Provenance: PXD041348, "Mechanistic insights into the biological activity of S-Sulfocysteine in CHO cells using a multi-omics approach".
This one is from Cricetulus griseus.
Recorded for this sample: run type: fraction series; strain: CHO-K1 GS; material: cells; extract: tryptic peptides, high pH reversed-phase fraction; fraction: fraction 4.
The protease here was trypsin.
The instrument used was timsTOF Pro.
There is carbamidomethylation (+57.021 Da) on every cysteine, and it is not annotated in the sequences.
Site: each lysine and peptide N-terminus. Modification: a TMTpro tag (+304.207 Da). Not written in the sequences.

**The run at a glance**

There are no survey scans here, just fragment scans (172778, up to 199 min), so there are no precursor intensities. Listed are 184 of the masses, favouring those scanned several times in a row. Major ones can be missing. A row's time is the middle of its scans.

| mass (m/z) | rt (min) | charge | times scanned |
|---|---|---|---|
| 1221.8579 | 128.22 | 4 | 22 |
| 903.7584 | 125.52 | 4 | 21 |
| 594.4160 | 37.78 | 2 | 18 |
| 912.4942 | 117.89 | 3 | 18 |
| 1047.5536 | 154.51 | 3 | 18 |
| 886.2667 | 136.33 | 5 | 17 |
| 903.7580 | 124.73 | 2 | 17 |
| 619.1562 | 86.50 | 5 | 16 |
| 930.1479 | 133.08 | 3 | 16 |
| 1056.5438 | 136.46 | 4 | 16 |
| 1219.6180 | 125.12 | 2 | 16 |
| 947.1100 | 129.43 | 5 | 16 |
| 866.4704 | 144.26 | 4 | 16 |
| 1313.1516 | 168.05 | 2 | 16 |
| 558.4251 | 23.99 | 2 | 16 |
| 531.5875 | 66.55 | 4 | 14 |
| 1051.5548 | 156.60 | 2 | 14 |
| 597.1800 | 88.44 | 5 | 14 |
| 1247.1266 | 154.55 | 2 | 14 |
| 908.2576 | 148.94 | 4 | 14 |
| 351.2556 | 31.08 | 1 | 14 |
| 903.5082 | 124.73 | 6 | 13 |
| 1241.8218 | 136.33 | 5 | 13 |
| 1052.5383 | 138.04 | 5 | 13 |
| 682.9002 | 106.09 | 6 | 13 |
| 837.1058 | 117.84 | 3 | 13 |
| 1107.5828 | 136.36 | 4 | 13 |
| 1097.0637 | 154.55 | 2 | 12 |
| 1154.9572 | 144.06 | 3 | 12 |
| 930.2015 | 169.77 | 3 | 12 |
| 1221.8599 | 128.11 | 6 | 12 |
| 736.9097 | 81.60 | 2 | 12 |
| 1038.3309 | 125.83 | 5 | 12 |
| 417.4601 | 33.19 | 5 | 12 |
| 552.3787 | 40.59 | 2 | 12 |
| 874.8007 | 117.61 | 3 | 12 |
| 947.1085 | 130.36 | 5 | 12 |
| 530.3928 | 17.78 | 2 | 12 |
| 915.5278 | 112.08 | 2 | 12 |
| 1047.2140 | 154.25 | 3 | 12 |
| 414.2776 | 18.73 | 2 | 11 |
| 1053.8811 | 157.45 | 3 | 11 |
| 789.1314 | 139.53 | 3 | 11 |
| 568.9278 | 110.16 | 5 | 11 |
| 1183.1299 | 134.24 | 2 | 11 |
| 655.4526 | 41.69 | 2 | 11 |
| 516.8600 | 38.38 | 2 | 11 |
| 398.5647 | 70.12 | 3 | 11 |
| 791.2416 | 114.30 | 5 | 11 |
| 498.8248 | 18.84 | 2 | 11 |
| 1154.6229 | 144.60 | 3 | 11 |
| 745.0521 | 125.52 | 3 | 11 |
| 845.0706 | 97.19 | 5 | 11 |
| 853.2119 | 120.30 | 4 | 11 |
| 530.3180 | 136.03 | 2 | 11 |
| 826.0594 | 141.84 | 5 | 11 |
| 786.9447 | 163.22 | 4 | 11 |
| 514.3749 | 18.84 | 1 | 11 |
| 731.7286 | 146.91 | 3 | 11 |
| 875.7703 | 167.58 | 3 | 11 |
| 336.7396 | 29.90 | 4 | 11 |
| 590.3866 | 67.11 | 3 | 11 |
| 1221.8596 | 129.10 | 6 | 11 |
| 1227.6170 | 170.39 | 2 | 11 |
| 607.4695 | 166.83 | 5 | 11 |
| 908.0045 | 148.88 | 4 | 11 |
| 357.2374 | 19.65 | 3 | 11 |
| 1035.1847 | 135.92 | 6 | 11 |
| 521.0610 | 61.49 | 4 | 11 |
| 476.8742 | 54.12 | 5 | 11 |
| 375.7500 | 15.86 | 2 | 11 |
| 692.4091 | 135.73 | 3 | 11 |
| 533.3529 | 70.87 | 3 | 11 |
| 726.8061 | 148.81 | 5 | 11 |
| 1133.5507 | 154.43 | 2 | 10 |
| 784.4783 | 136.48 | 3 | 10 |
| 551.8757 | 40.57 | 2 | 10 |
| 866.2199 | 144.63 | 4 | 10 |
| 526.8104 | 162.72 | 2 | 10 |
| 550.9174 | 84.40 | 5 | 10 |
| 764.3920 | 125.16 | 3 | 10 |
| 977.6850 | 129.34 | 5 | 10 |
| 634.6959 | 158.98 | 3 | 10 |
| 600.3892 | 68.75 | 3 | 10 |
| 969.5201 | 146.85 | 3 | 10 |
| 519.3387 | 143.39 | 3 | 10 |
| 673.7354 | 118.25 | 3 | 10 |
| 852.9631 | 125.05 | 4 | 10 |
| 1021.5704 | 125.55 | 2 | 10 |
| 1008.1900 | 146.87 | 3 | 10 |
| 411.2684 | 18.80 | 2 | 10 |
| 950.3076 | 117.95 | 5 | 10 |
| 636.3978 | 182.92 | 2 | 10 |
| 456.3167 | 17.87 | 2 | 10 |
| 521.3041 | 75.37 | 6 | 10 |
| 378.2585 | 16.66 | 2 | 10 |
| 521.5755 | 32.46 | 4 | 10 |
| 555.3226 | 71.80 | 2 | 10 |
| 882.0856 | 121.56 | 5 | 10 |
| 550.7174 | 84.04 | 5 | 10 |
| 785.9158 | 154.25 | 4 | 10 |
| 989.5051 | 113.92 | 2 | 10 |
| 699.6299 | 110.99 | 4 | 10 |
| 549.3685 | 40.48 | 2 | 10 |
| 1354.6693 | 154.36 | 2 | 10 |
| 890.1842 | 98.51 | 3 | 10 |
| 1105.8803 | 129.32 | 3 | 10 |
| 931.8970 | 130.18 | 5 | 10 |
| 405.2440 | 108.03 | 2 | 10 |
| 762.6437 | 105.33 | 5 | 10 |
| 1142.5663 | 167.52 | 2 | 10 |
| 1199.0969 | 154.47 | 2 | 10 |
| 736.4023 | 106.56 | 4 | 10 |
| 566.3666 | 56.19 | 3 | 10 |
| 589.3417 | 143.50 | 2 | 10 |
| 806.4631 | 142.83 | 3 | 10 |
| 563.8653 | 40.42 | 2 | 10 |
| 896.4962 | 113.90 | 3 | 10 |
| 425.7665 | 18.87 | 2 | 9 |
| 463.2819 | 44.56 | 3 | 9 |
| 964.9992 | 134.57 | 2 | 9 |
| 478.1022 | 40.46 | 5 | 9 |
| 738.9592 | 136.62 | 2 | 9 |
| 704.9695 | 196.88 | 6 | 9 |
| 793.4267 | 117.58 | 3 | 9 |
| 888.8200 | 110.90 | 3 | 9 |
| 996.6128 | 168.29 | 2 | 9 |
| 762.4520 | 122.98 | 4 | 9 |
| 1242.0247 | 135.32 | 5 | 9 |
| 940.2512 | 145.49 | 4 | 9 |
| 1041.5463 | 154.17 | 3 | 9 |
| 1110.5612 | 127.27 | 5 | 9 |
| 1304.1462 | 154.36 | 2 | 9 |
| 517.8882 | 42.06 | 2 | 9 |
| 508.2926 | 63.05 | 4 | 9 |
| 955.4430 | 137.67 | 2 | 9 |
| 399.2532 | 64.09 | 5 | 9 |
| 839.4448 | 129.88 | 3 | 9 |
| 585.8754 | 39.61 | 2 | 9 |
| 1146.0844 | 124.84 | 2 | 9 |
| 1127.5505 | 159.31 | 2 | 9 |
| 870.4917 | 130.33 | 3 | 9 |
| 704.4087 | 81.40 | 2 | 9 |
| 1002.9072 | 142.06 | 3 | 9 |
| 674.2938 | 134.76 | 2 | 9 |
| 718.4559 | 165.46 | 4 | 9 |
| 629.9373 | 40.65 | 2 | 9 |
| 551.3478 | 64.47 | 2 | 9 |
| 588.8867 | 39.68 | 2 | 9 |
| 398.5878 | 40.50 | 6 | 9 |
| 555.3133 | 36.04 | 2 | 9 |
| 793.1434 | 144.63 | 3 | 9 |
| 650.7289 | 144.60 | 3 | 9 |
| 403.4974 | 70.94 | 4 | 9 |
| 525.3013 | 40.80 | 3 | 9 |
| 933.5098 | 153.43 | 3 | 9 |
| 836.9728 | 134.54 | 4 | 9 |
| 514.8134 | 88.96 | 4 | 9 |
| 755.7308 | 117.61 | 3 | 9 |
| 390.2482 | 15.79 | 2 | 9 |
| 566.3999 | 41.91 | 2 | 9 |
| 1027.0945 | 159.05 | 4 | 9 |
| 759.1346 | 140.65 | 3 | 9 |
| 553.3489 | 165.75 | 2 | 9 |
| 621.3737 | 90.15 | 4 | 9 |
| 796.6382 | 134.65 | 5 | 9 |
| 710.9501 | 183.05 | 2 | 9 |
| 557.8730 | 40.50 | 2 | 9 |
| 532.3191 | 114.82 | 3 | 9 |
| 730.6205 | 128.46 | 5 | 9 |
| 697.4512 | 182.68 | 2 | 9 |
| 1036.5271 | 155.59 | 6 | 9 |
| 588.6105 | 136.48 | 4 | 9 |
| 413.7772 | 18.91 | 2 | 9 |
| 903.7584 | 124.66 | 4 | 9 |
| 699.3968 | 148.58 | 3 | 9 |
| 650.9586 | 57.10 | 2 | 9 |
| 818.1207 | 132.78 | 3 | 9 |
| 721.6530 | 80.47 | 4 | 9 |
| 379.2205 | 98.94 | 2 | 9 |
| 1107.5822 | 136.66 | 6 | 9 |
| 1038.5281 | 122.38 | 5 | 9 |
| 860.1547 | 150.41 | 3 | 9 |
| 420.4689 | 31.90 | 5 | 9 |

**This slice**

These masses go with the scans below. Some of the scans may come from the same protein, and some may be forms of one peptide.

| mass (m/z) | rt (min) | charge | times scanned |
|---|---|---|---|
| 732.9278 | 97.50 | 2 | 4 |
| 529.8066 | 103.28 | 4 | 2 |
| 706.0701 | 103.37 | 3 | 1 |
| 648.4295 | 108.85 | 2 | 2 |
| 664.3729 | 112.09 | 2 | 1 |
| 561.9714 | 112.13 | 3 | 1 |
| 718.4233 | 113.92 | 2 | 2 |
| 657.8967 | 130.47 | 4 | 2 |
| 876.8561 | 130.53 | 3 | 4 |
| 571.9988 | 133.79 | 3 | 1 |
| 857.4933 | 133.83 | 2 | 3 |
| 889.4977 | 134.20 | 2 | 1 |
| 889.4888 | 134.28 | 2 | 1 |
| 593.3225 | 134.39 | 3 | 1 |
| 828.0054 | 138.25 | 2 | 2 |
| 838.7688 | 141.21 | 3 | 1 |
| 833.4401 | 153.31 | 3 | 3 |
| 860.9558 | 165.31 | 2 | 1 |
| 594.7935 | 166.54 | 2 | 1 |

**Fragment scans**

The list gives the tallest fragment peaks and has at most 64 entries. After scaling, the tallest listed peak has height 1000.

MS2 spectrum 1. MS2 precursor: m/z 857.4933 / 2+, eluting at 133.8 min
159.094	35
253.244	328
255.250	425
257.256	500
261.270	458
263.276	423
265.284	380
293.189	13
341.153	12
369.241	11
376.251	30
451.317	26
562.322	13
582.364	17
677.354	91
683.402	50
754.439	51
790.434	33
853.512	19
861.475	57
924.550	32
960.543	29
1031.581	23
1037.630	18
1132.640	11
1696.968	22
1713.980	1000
ID: AWDIAVATMK, probability 90%
What each peak is: 159.094 (immonium W), 376.251 (b1), 451.317 (y1), 562.322 (b2), 582.364 (y2), 677.354 (b3), 683.402 (y3), 754.439 (y4), 790.434 (b4), 853.512 (y5), 861.475 (b5), 924.550 (y6), 960.543 (b6), 1031.581 (b7), 1037.630 (y7), 1132.640 (b8), 1713.980 (precursor)

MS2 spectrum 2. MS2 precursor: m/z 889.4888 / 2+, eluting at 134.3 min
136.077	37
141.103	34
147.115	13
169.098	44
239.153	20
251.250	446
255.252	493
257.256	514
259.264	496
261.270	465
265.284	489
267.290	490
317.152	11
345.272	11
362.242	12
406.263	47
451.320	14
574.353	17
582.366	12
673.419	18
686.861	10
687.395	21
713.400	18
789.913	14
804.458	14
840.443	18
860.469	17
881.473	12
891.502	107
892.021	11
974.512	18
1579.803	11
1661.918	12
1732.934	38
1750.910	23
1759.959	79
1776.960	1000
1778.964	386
ID: TPAVMNFMMK, probability 90%
What each peak is: 406.263 (b1), 451.320 (y1), 574.353 (b3), 582.366 (y2), 673.419 (b4), 686.861 (y9(2+)), 713.400 (y3), 804.458 (b5), 860.469 (y4), 974.512 (y5)

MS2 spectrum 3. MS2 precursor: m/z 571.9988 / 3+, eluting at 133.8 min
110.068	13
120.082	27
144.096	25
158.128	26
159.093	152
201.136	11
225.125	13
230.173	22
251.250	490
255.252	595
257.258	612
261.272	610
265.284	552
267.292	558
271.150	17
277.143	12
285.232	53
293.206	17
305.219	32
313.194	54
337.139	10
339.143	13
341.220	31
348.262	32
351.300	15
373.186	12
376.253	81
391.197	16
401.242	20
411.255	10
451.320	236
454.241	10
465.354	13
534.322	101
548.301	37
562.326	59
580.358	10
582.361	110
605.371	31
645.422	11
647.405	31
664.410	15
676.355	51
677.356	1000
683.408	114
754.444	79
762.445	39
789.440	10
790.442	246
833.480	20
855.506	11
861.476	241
The same neutral mass as scan 1, in a different charge state and at about the same time. Shared peaks include scan 1's b2, b3, b4, b5, y1, y2, y3 and y4.
ID: AWDIAVATMK, probability 99%
What each peak is: 159.093 (immonium W), 376.253 (b1), 451.320 (y1), 562.326 (b2), 582.361 (y2), 677.356 (b3), 683.408 (y3), 754.444 (y4), 762.445 (a4), 790.442 (b4), 833.480 (a5), 861.476 (b5)

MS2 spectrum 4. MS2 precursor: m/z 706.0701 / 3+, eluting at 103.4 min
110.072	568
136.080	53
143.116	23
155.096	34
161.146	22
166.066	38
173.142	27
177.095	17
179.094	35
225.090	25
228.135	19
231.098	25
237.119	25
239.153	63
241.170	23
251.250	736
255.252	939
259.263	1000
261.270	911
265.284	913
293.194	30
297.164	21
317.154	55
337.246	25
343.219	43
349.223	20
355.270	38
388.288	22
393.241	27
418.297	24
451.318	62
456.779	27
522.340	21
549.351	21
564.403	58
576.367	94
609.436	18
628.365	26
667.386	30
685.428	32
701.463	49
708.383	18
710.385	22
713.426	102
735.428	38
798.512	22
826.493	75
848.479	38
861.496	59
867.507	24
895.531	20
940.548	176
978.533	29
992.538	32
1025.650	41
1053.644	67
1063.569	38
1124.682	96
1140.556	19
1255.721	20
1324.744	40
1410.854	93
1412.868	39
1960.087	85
ID: LASHLNLAMCHLK, probability 99%
What each peak is: 110.072 (immonium H), 418.297 (b1), 451.318 (y1), 564.403 (y2), 576.367 (b3), 628.365 (b9(2+)), 685.428 (a4), 701.463 (y3), 708.383 (b10(2+)), 713.426 (b4), 861.496 (y4), 940.548 (b6), 992.538 (y5), 1053.644 (b7), 1063.569 (y6), 1124.682 (b8), 1255.721 (b9)

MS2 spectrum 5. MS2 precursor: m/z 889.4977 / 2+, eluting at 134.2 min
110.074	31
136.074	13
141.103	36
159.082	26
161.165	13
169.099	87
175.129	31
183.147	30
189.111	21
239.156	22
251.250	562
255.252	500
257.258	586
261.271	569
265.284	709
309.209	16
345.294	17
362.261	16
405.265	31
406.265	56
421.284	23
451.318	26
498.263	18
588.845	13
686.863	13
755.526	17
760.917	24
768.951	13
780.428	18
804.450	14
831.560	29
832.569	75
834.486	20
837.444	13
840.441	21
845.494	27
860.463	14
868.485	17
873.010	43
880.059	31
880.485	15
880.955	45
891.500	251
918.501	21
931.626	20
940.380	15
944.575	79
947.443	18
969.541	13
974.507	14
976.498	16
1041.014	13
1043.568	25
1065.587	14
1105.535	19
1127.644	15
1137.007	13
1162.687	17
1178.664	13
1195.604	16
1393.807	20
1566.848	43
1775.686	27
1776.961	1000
The same precursor as scan 2 and at about the same time. Shared peaks include that scan's b1, b5, y1, y4, y5 and y9(2+).
ID: TPAVMNFMMK, probability 90%
What each peak is: 406.265 (b1), 451.318 (y1), 686.863 (y9(2+)), 804.450 (b5), 860.463 (y4), 880.485 (precursor-H2O(2+)), 918.501 (b6), 974.507 (y5), 1065.587 (b7), 1105.535 (y6)

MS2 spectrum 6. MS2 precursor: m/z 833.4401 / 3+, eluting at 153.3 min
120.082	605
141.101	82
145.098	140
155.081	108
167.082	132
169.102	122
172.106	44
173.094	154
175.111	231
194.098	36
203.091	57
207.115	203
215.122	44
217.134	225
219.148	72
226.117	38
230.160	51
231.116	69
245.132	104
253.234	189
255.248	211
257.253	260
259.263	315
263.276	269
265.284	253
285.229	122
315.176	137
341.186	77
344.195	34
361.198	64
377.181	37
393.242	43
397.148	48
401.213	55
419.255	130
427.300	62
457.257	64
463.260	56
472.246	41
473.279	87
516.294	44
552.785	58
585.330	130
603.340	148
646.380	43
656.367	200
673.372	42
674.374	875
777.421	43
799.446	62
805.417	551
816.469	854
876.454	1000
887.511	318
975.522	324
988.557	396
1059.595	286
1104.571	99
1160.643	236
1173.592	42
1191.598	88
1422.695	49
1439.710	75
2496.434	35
ID: NPSAMAVESFTATAPFVQIGR, probability 99%
What each peak is: 120.082 (immonium F), 344.195 (int(PFV)), 419.255 (b1), 473.279 (y4), 585.330 (b3-H2O), 603.340 (b3), 646.380 (a4), 656.367 (b4-H2O), 674.374 (b4), 777.421 (a5), 799.446 (y7-NH3), 805.417 (b5), 816.469 (y7), 876.454 (b6), 887.511 (y8), 975.522 (b7), 988.557 (y9), 1059.595 (y10), 1104.571 (b8), 1160.643 (y11), 1173.592 (b9-H2O), 1191.598 (b9), 1422.695 (b11-NH3), 1439.710 (b11)

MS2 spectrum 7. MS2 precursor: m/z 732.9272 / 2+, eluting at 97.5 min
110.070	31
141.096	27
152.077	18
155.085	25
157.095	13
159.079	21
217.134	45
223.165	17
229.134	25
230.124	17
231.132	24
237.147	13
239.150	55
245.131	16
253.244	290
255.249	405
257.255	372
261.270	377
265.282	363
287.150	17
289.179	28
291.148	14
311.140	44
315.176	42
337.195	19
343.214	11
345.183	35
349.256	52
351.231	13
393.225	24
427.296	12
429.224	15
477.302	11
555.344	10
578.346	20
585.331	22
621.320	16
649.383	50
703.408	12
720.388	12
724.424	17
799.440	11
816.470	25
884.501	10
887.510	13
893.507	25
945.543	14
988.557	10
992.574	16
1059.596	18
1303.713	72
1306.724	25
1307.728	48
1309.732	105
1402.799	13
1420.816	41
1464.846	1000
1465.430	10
Relative to scan 6, this peptide measures about 1033.46 Da lighter. Shared peaks include scan 6's y7, y8, y9 and y10.
ID: TATAPFVQIGR, probability 85%
What each peak is: 477.302 (b2), 578.346 (b3), 649.383 (b4), 724.424 (precursor-NH3(2+)), 799.440 (y7-NH3), 816.470 (y7), 887.510 (y8), 893.507 (b6), 988.557 (y9), 992.574 (b7), 1059.596 (y10), 1464.846 (precursor)

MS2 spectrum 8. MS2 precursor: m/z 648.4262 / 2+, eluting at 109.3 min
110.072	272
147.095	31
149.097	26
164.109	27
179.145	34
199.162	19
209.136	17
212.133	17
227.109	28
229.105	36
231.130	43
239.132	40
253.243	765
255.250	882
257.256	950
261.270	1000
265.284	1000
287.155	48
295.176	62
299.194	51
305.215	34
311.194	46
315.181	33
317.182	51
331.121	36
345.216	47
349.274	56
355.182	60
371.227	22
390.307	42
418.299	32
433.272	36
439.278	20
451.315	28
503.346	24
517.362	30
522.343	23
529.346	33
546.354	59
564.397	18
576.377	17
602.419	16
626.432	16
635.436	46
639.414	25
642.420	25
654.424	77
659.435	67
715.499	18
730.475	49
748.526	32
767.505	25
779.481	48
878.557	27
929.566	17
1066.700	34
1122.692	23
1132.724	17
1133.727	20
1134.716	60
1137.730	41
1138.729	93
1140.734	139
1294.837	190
ID: LVHIIGALR, probability 90%
What each peak is: 110.072 (immonium H), 305.215 (tag ion), 390.307 (a1), 418.299 (b1), 517.362 (b2), 529.346 (y5), 626.432 (a3), 639.414 (precursor-H2O(2+)), 642.420 (y6), 654.424 (b3), 767.505 (b4), 779.481 (y7), 878.557 (y8)

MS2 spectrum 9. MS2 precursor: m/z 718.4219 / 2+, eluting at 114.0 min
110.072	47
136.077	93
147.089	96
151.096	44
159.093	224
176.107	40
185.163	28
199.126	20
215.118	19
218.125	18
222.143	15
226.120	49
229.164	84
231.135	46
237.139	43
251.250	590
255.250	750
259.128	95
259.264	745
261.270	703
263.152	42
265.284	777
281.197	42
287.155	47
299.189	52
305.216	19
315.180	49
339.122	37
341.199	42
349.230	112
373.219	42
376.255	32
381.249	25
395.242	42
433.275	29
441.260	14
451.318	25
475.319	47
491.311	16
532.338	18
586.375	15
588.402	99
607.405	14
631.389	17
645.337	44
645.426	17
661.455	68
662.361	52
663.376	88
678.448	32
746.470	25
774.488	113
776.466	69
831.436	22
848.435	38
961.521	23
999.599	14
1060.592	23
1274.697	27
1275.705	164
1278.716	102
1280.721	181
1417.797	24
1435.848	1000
ID: AVIWPQYVR, probability 90%
What each peak is: 136.077 (immonium Y), 159.093 (immonium W), 305.216 (tag ion), 376.255 (b1), 475.319 (b2), 588.402 (b3), 645.337 (y5-NH3), 662.361 (y5), 774.488 (b4), 848.435 (y6), 961.521 (y7), 999.599 (b6), 1060.592 (y8)

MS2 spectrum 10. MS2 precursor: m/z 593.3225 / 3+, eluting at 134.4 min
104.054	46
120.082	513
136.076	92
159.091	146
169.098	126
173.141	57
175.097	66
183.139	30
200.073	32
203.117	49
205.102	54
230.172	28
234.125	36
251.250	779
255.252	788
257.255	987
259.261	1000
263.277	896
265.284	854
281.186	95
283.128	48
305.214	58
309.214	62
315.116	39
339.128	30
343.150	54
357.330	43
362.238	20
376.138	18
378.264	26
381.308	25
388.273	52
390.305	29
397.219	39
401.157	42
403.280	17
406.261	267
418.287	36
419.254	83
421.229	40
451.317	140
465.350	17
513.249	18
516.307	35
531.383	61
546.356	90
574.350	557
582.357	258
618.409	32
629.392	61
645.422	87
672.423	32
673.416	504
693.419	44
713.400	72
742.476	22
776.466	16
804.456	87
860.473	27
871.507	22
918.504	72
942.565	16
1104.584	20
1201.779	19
The same neutral mass as scan 2, at another charge and at about the same time. Recurring here: that scan's b1, b3, b4, b5, y1, y2, y3 and y4.
ID: TPAVMNFMMK, probability 99%
What each peak is: 104.054 (immonium M), 120.082 (immonium F), 305.214 (tag ion), 378.264 (a1), 406.261 (b1), 451.317 (y1), 513.249 (int(PAVMN)), 546.356 (a3), 574.350 (b3), 582.357 (y2), 645.422 (a4), 673.416 (b4), 713.400 (y3), 776.466 (a5), 804.456 (b5), 860.473 (y4), 918.504 (b6)

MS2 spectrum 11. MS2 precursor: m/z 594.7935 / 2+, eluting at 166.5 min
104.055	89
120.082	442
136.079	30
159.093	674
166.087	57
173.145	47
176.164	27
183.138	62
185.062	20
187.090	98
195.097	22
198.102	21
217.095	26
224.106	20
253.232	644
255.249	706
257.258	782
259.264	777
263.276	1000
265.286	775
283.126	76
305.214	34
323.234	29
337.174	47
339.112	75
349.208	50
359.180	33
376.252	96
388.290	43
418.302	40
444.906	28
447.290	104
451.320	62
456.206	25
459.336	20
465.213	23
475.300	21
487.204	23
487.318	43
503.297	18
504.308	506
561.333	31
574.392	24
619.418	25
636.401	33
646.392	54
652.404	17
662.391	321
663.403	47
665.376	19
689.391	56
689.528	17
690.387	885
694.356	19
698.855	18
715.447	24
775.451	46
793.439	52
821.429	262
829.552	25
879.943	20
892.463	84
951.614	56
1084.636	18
ID: AAGWMAMF, probability 99%
What each peak is: 104.055 (immonium M), 120.082 (immonium F), 159.093 (immonium W), 166.087 (y1), 305.214 (tag ion), 376.252 (b1), 447.290 (b2), 504.308 (b3), 662.391 (a4), 690.387 (b4), 793.439 (a5), 821.429 (b5), 892.463 (b6)

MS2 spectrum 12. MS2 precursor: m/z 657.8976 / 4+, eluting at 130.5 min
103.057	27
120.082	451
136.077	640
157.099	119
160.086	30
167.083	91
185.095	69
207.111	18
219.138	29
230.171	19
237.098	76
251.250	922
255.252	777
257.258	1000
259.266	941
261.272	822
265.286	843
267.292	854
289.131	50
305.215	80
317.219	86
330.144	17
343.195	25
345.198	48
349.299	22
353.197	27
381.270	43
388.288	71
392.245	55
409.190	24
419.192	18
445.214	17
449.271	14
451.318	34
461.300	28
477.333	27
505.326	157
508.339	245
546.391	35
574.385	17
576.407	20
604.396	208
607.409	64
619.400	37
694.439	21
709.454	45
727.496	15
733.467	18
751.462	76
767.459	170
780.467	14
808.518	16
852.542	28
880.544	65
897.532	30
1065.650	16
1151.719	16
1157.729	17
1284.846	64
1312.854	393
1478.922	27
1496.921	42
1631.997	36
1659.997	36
ID: SIVYLKPSYAFGSVGK, probability 99%
What each peak is: 120.082 (immonium F), 136.077 (immonium Y), 305.215 (tag ion), 392.245 (b1), 419.192 (int(PSYA)), 451.318 (y1), 477.333 (a2), 505.326 (b2), 508.339 (y2), 576.407 (a3), 604.396 (b3), 607.409 (y3), 694.439 (y4), 709.454 (int(YLK)), 751.462 (y5), 767.459 (b4), 808.518 (int(VYLK)), 852.542 (a5), 880.544 (b5), 1284.846 (a6), 1312.854 (b6), 1478.922 (b8-H2O), 1496.921 (b8), 1631.997 (a9), 1659.997 (b9)

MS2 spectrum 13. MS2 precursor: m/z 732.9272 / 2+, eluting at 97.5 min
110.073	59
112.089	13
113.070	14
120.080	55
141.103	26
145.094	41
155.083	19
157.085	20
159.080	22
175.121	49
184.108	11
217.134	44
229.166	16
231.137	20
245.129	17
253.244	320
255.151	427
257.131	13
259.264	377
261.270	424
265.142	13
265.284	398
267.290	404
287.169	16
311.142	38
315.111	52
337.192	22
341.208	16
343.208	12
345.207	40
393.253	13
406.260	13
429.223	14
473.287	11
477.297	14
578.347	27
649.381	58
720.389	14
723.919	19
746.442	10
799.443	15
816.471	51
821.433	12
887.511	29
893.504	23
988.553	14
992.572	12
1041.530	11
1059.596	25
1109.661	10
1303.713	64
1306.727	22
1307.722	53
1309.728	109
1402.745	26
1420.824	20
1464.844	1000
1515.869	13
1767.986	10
The same precursor as scan 7 and at about the same time. The peaks in common include scan 7's b3, b4, b6, b7, y7, y8, y9 and y10.
ID: TATAPFVQIGR, probability 90%
What each peak is: 120.080 (immonium F), 175.121 (y1), 406.260 (b1), 473.287 (y4), 477.297 (b2), 578.347 (b3), 649.381 (b4), 723.919 (precursor-H2O(2+)), 746.442 (b5), 799.443 (y7-NH3), 816.471 (y7), 887.511 (y8), 893.504 (b6), 988.553 (y9), 992.572 (b7), 1059.596 (y10), 1464.844 (precursor)

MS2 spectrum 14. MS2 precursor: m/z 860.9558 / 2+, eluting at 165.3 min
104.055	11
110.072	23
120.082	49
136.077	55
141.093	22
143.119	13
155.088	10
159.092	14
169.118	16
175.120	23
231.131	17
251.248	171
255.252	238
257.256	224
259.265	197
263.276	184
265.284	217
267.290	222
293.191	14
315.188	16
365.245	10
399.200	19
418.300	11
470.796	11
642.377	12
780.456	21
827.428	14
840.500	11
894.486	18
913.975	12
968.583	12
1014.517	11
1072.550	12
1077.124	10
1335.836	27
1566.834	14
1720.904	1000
ID: IYMDTLNIFMR, probability 90%
What each peak is: 104.055 (immonium M), 120.082 (immonium F), 136.077 (immonium Y), 175.120 (y1), 418.300 (b1), 827.428 (b4), 894.486 (y7), 1720.904 (precursor)

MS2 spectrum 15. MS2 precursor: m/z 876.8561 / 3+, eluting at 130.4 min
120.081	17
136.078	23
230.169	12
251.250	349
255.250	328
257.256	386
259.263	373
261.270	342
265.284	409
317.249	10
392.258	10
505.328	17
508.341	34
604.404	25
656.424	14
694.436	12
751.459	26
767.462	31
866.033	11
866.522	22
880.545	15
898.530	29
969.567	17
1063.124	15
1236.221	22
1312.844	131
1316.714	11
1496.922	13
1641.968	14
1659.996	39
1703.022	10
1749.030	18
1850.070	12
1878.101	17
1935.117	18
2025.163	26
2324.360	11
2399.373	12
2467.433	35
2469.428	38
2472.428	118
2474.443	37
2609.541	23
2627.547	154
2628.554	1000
Same neutral mass as scan 12, at another charge and at about the same time. The peaks in common include scan 12's b4, b5, b6, b8, b9, y2, y4 and y5.
ID: SIVYLKPSYAFGSVGK, probability 90%
What each peak is: 120.081 (immonium F), 136.078 (immonium Y), 505.328 (b2), 508.341 (y2), 604.404 (b3), 694.436 (y4), 751.459 (y5), 767.462 (b4), 880.545 (b5), 898.530 (y6), 969.567 (y7), 1312.844 (b6), 1316.714 (y10), 1496.922 (b8), 1641.968 (b9-H2O), 1659.996 (b9), 1749.030 (y11), 1878.101 (b11), 1935.117 (b12), 2025.163 (y13), 2628.554 (precursor)

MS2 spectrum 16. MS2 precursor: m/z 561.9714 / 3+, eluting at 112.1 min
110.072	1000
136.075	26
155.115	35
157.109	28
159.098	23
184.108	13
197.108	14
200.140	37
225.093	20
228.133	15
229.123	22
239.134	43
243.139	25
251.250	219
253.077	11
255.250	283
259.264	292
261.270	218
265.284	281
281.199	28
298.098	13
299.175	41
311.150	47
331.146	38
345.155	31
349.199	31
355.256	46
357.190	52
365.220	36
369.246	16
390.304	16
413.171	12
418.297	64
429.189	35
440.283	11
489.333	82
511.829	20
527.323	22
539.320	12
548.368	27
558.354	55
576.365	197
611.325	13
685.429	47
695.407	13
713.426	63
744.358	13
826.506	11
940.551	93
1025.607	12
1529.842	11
Relative to scan 4, this peptide measures about 432.30 Da lighter. The peaks in common include that scan's b1, b3, b4 and b6. Shifted by that mass: scan 4's y4 to 429.189 (y3 here).
ID: LASHLNLAMCHL, probability 99%
What each peak is: 110.072 (immonium H), 200.140 (int(LN-CO)), 228.133 (int(LN)), 298.098 (int(CH)), 390.304 (a1), 418.297 (b1), 429.189 (y3), 489.333 (b2), 527.323 (b7(2+)), 548.368 (a3), 558.354 (b3-H2O), 576.365 (b3), 685.429 (a4), 695.407 (b4-H2O), 713.426 (b4), 744.358 (y6), 826.506 (b5), 940.551 (b6)

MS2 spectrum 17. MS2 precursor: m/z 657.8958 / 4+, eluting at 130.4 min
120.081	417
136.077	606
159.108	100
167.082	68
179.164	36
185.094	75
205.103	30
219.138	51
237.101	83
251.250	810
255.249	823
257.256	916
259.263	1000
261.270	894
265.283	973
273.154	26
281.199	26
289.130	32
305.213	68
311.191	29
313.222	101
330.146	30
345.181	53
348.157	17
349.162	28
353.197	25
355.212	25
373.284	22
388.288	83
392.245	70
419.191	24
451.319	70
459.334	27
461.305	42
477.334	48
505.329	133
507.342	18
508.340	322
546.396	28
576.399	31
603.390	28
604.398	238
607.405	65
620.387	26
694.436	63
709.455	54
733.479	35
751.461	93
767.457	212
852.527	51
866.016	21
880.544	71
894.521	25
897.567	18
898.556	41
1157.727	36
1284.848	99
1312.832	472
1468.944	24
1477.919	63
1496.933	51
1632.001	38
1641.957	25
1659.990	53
Same precursor as scan 12 and at about the same time. Shared peaks include that scan's b6, b8, b9, y1, y2, y3, y4 and y5.
ID: SIVYLKPSYAFGSVGK, probability 99%
What each peak is: 120.081 (immonium F), 136.077 (immonium Y), 305.213 (tag ion), 330.146 (int(PSY-H2O)), 348.157 (int(PSY)), 392.245 (b1), 419.191 (int(PSYA)), 451.319 (y1), 477.334 (a2), 505.329 (b2), 508.340 (y2), 576.399 (a3), 604.398 (b3), 607.405 (y3), 694.436 (y4), 709.455 (int(YLK)), 751.461 (y5), 767.457 (b4), 866.016 (b10(2+)), 880.544 (b5), 1284.848 (a6), 1312.832 (b6), 1496.933 (b8), 1632.001 (a9), 1659.990 (b9)

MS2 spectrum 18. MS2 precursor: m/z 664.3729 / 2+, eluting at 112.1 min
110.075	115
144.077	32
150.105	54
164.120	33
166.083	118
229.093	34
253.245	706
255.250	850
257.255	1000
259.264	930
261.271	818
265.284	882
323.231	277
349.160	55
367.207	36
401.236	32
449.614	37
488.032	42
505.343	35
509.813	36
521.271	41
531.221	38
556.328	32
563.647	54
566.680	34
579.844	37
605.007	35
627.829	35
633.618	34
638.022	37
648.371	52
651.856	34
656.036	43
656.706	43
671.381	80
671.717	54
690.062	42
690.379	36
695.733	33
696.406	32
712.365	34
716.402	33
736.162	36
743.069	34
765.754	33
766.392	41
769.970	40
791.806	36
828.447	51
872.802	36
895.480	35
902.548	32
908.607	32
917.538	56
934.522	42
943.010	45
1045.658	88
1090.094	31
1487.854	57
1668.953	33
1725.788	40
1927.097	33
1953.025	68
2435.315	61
ID: QGEALHNVR, probability 25%
What each peak is: 690.379 (b4), 895.480 (y8)

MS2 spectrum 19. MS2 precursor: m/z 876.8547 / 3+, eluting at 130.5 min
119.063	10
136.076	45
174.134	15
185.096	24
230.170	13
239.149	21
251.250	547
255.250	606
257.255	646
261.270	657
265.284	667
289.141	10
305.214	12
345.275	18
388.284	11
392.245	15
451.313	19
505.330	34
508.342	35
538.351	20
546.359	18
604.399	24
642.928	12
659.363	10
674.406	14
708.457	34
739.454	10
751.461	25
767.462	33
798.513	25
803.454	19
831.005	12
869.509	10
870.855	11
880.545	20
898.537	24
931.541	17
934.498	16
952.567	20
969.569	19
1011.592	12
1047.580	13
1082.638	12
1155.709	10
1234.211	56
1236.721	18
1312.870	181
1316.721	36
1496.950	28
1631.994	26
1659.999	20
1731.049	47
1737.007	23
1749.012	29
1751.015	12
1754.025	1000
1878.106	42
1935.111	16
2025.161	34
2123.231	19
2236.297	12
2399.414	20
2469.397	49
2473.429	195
Same precursor as scan 15 and at about the same time. Recurring here: scan 15's b12, y2, y5, y6, y7, y10, y11 and y13.
ID: SIVYLKPSYAFGSVGK, probability 90%
What each peak is: 136.076 (immonium Y), 305.214 (tag ion), 392.245 (b1), 451.313 (y1), 505.330 (b2), 508.342 (y2), 604.399 (b3), 751.461 (y5), 767.462 (b4), 870.855 (precursor-H2O(3+)), 880.545 (b5), 898.537 (y6), 931.541 (y12(2+)), 969.569 (y7), 1011.592 (b13(2+)), 1312.870 (b6), 1316.721 (y10), 1496.950 (b8), 1631.994 (a9), 1659.999 (b9), 1731.049 (b10), 1749.012 (y11), 1878.106 (b11), 1935.111 (b12), 2025.161 (y13)

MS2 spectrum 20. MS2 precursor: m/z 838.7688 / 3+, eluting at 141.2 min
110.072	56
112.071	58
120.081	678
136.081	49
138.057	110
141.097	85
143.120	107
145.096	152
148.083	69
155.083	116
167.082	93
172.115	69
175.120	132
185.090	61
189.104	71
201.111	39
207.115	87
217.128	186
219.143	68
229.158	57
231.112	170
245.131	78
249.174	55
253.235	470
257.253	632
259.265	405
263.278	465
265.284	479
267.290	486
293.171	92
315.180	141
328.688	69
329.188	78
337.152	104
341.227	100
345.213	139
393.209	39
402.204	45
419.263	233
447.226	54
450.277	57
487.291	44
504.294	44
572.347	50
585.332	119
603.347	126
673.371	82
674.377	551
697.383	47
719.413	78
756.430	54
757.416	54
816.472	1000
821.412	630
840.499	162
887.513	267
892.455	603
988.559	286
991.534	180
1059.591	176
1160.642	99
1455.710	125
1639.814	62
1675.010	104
Against scan 6, the neutral mass is about 15.99 Da heavier. The peaks in common include scan 6's b1, b3, b4, y7, y8, y9, y10 and y11. Shifted by that mass: scan 6's b5 to 821.412, b6 to 892.455, b11 to 1455.710.
ID: NPSAM(+15.99)AVESFTATAPFVQIGR, probability 99%
What each peak is: 120.081 (immonium F), 167.082 (int(PS-H2O)), 175.120 (y1), 185.090 (int(PS)), 419.263 (b1), 572.347 (y5), 585.332 (b3-H2O), 603.347 (b3), 674.377 (b4), 719.413 (y6), 757.416 (b5-CH4SO), 816.472 (y7), 821.412 (b5), 887.513 (y8), 892.455 (b6), 988.559 (y9), 991.534 (b7), 1059.591 (y10), 1160.642 (y11), 1455.710 (b11)

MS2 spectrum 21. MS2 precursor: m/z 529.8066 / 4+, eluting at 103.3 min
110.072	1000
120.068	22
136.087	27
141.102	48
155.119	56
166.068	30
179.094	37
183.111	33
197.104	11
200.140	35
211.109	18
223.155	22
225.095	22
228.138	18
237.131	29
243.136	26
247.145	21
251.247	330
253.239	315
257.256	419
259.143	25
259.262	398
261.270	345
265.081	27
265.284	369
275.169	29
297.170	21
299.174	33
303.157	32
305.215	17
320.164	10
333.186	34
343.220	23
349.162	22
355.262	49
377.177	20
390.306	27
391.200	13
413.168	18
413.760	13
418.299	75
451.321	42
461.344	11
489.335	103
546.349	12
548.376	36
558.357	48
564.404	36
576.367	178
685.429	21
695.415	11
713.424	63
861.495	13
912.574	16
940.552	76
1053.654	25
The same neutral mass as scan 4, in a different charge state and at about the same time. The peaks in common include scan 4's b1, b3, b4, b6, y1, y2 and y4.
ID: LASHLNLAMCHLK, probability 99%
What each peak is: 110.072 (immonium H), 299.174 (int(NLA)), 305.215 (tag ion), 390.306 (a1), 413.760 (b5(2+)), 418.299 (b1), 451.321 (y1), 461.344 (a2), 489.335 (b2), 548.376 (a3), 558.357 (b3-H2O), 564.404 (y2), 576.367 (b3), 685.429 (a4), 695.415 (b4-H2O), 713.424 (b4), 861.495 (y4), 940.552 (b6)

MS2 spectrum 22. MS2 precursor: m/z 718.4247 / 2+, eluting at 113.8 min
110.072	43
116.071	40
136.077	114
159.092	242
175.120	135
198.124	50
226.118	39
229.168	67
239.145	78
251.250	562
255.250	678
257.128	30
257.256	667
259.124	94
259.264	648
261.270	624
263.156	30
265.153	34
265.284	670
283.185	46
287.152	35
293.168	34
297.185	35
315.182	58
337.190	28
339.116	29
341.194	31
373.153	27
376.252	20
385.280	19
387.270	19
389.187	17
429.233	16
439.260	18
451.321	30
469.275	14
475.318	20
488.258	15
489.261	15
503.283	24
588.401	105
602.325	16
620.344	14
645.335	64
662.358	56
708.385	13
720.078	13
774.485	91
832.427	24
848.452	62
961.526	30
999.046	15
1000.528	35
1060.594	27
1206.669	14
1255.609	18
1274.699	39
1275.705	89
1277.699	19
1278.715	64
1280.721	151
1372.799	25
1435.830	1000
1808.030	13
The same precursor as scan 9 and at about the same time. Shared peaks include that scan's b1, b2, b3, b4, y5, y6, y7 and y8.
ID: AVIWPQYVR, probability 90%
What each peak is: 136.077 (immonium Y), 159.092 (immonium W), 175.120 (y1), 376.252 (b1), 475.318 (b2), 588.401 (b3), 645.335 (y5-NH3), 662.358 (y5), 774.485 (b4), 848.452 (y6), 961.526 (y7), 1060.594 (y8), 1435.830 (precursor)

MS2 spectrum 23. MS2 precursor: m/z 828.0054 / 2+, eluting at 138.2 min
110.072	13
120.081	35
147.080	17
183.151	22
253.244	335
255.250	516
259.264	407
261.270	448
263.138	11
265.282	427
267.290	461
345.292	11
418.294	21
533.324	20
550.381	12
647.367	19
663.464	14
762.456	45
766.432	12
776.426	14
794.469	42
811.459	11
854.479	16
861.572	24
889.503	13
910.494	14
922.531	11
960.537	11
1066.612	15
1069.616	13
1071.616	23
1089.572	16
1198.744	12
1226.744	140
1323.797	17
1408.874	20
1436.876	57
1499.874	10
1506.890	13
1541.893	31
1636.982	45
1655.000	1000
ID: IDNFKPLSL, probability 90%
What each peak is: 120.081 (immonium F), 418.294 (b1), 533.324 (b2), 647.367 (b3), 762.456 (b8(2+)), 776.426 (b4-H2O), 861.572 (y5), 1198.744 (a5), 1226.744 (b5), 1323.797 (b6), 1408.874 (a7), 1436.876 (b7), 1506.890 (b8-NH3), 1655.000 (precursor)

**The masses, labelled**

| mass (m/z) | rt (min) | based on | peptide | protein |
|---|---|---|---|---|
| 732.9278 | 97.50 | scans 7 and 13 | TATAPFVQIGR | Tmem43 |
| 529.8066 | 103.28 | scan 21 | LASHLNLAMCHLK | peptidylprolyl isomerase (A0A8C2MV34) |
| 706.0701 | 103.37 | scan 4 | LASHLNLAMCHLK | peptidylprolyl isomerase (A0A8C2MV34) |
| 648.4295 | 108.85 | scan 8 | LVHIIGALR | Tmem43 |
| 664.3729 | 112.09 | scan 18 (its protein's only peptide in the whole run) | QGEALHNVR (only a guess) | Anoctamin (A0A8C2LZ83), if the peptide is right (rests on one peptide) |
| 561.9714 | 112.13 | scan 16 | LASHLNLAMCHL | peptidylprolyl isomerase (A0A8C2MV34) |
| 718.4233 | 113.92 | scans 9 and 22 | AVIWPQYVR | Ghitm |
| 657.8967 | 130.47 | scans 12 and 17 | SIVYLKPSYAFGSVGK | peptidylprolyl isomerase (A0A8C2MV34) |
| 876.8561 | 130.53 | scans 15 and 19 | SIVYLKPSYAFGSVGK | peptidylprolyl isomerase (A0A8C2MV34) |
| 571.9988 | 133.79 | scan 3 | AWDIAVATMK | peptidylprolyl isomerase (A0A8C2MV34) |
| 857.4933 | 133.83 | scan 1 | AWDIAVATMK | peptidylprolyl isomerase (A0A8C2MV34) |
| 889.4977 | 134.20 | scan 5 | TPAVMNFMMK | Ghitm |
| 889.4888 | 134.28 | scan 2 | TPAVMNFMMK | Ghitm |
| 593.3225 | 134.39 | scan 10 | TPAVMNFMMK | Ghitm |
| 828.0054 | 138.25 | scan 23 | IDNFKPLSL | Tmem43 |
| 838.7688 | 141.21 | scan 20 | NPSAM(+15.99)AVESFTATAPFVQIGR | Tmem43 |
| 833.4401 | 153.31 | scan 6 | NPSAMAVESFTATAPFVQIGR | Tmem43 |
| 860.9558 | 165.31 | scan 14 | IYMDTLNIFMR | Ghitm |
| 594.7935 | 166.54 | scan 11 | AAGWMAMF | Tmem43 |

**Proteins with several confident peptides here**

- Scans 1, 3, 4, 12, 15, 16, 17, 19 and 21: 4 peptides of peptidylprolyl isomerase (A0A8C2MV34). These scans cover residues 89-98, 217-232 and 319-331 of its 458 residues.
- Scans 2, 5, 9, 10, 14 and 22: 3 peptides of Growth hormone-inducible transmembrane protein (Ghitm, G3HLR4). These scans cover residues 113-121, 148-157 and 322-332 of its 345 residues.
- Scans 6, 7, 8, 11, 13, 20 and 23: 5 peptides of Transmembrane protein 43 (Tmem43, G3GS14). These scans cover residues 88-96, 169-189, 200-208 and 313-320 of its 400 residues.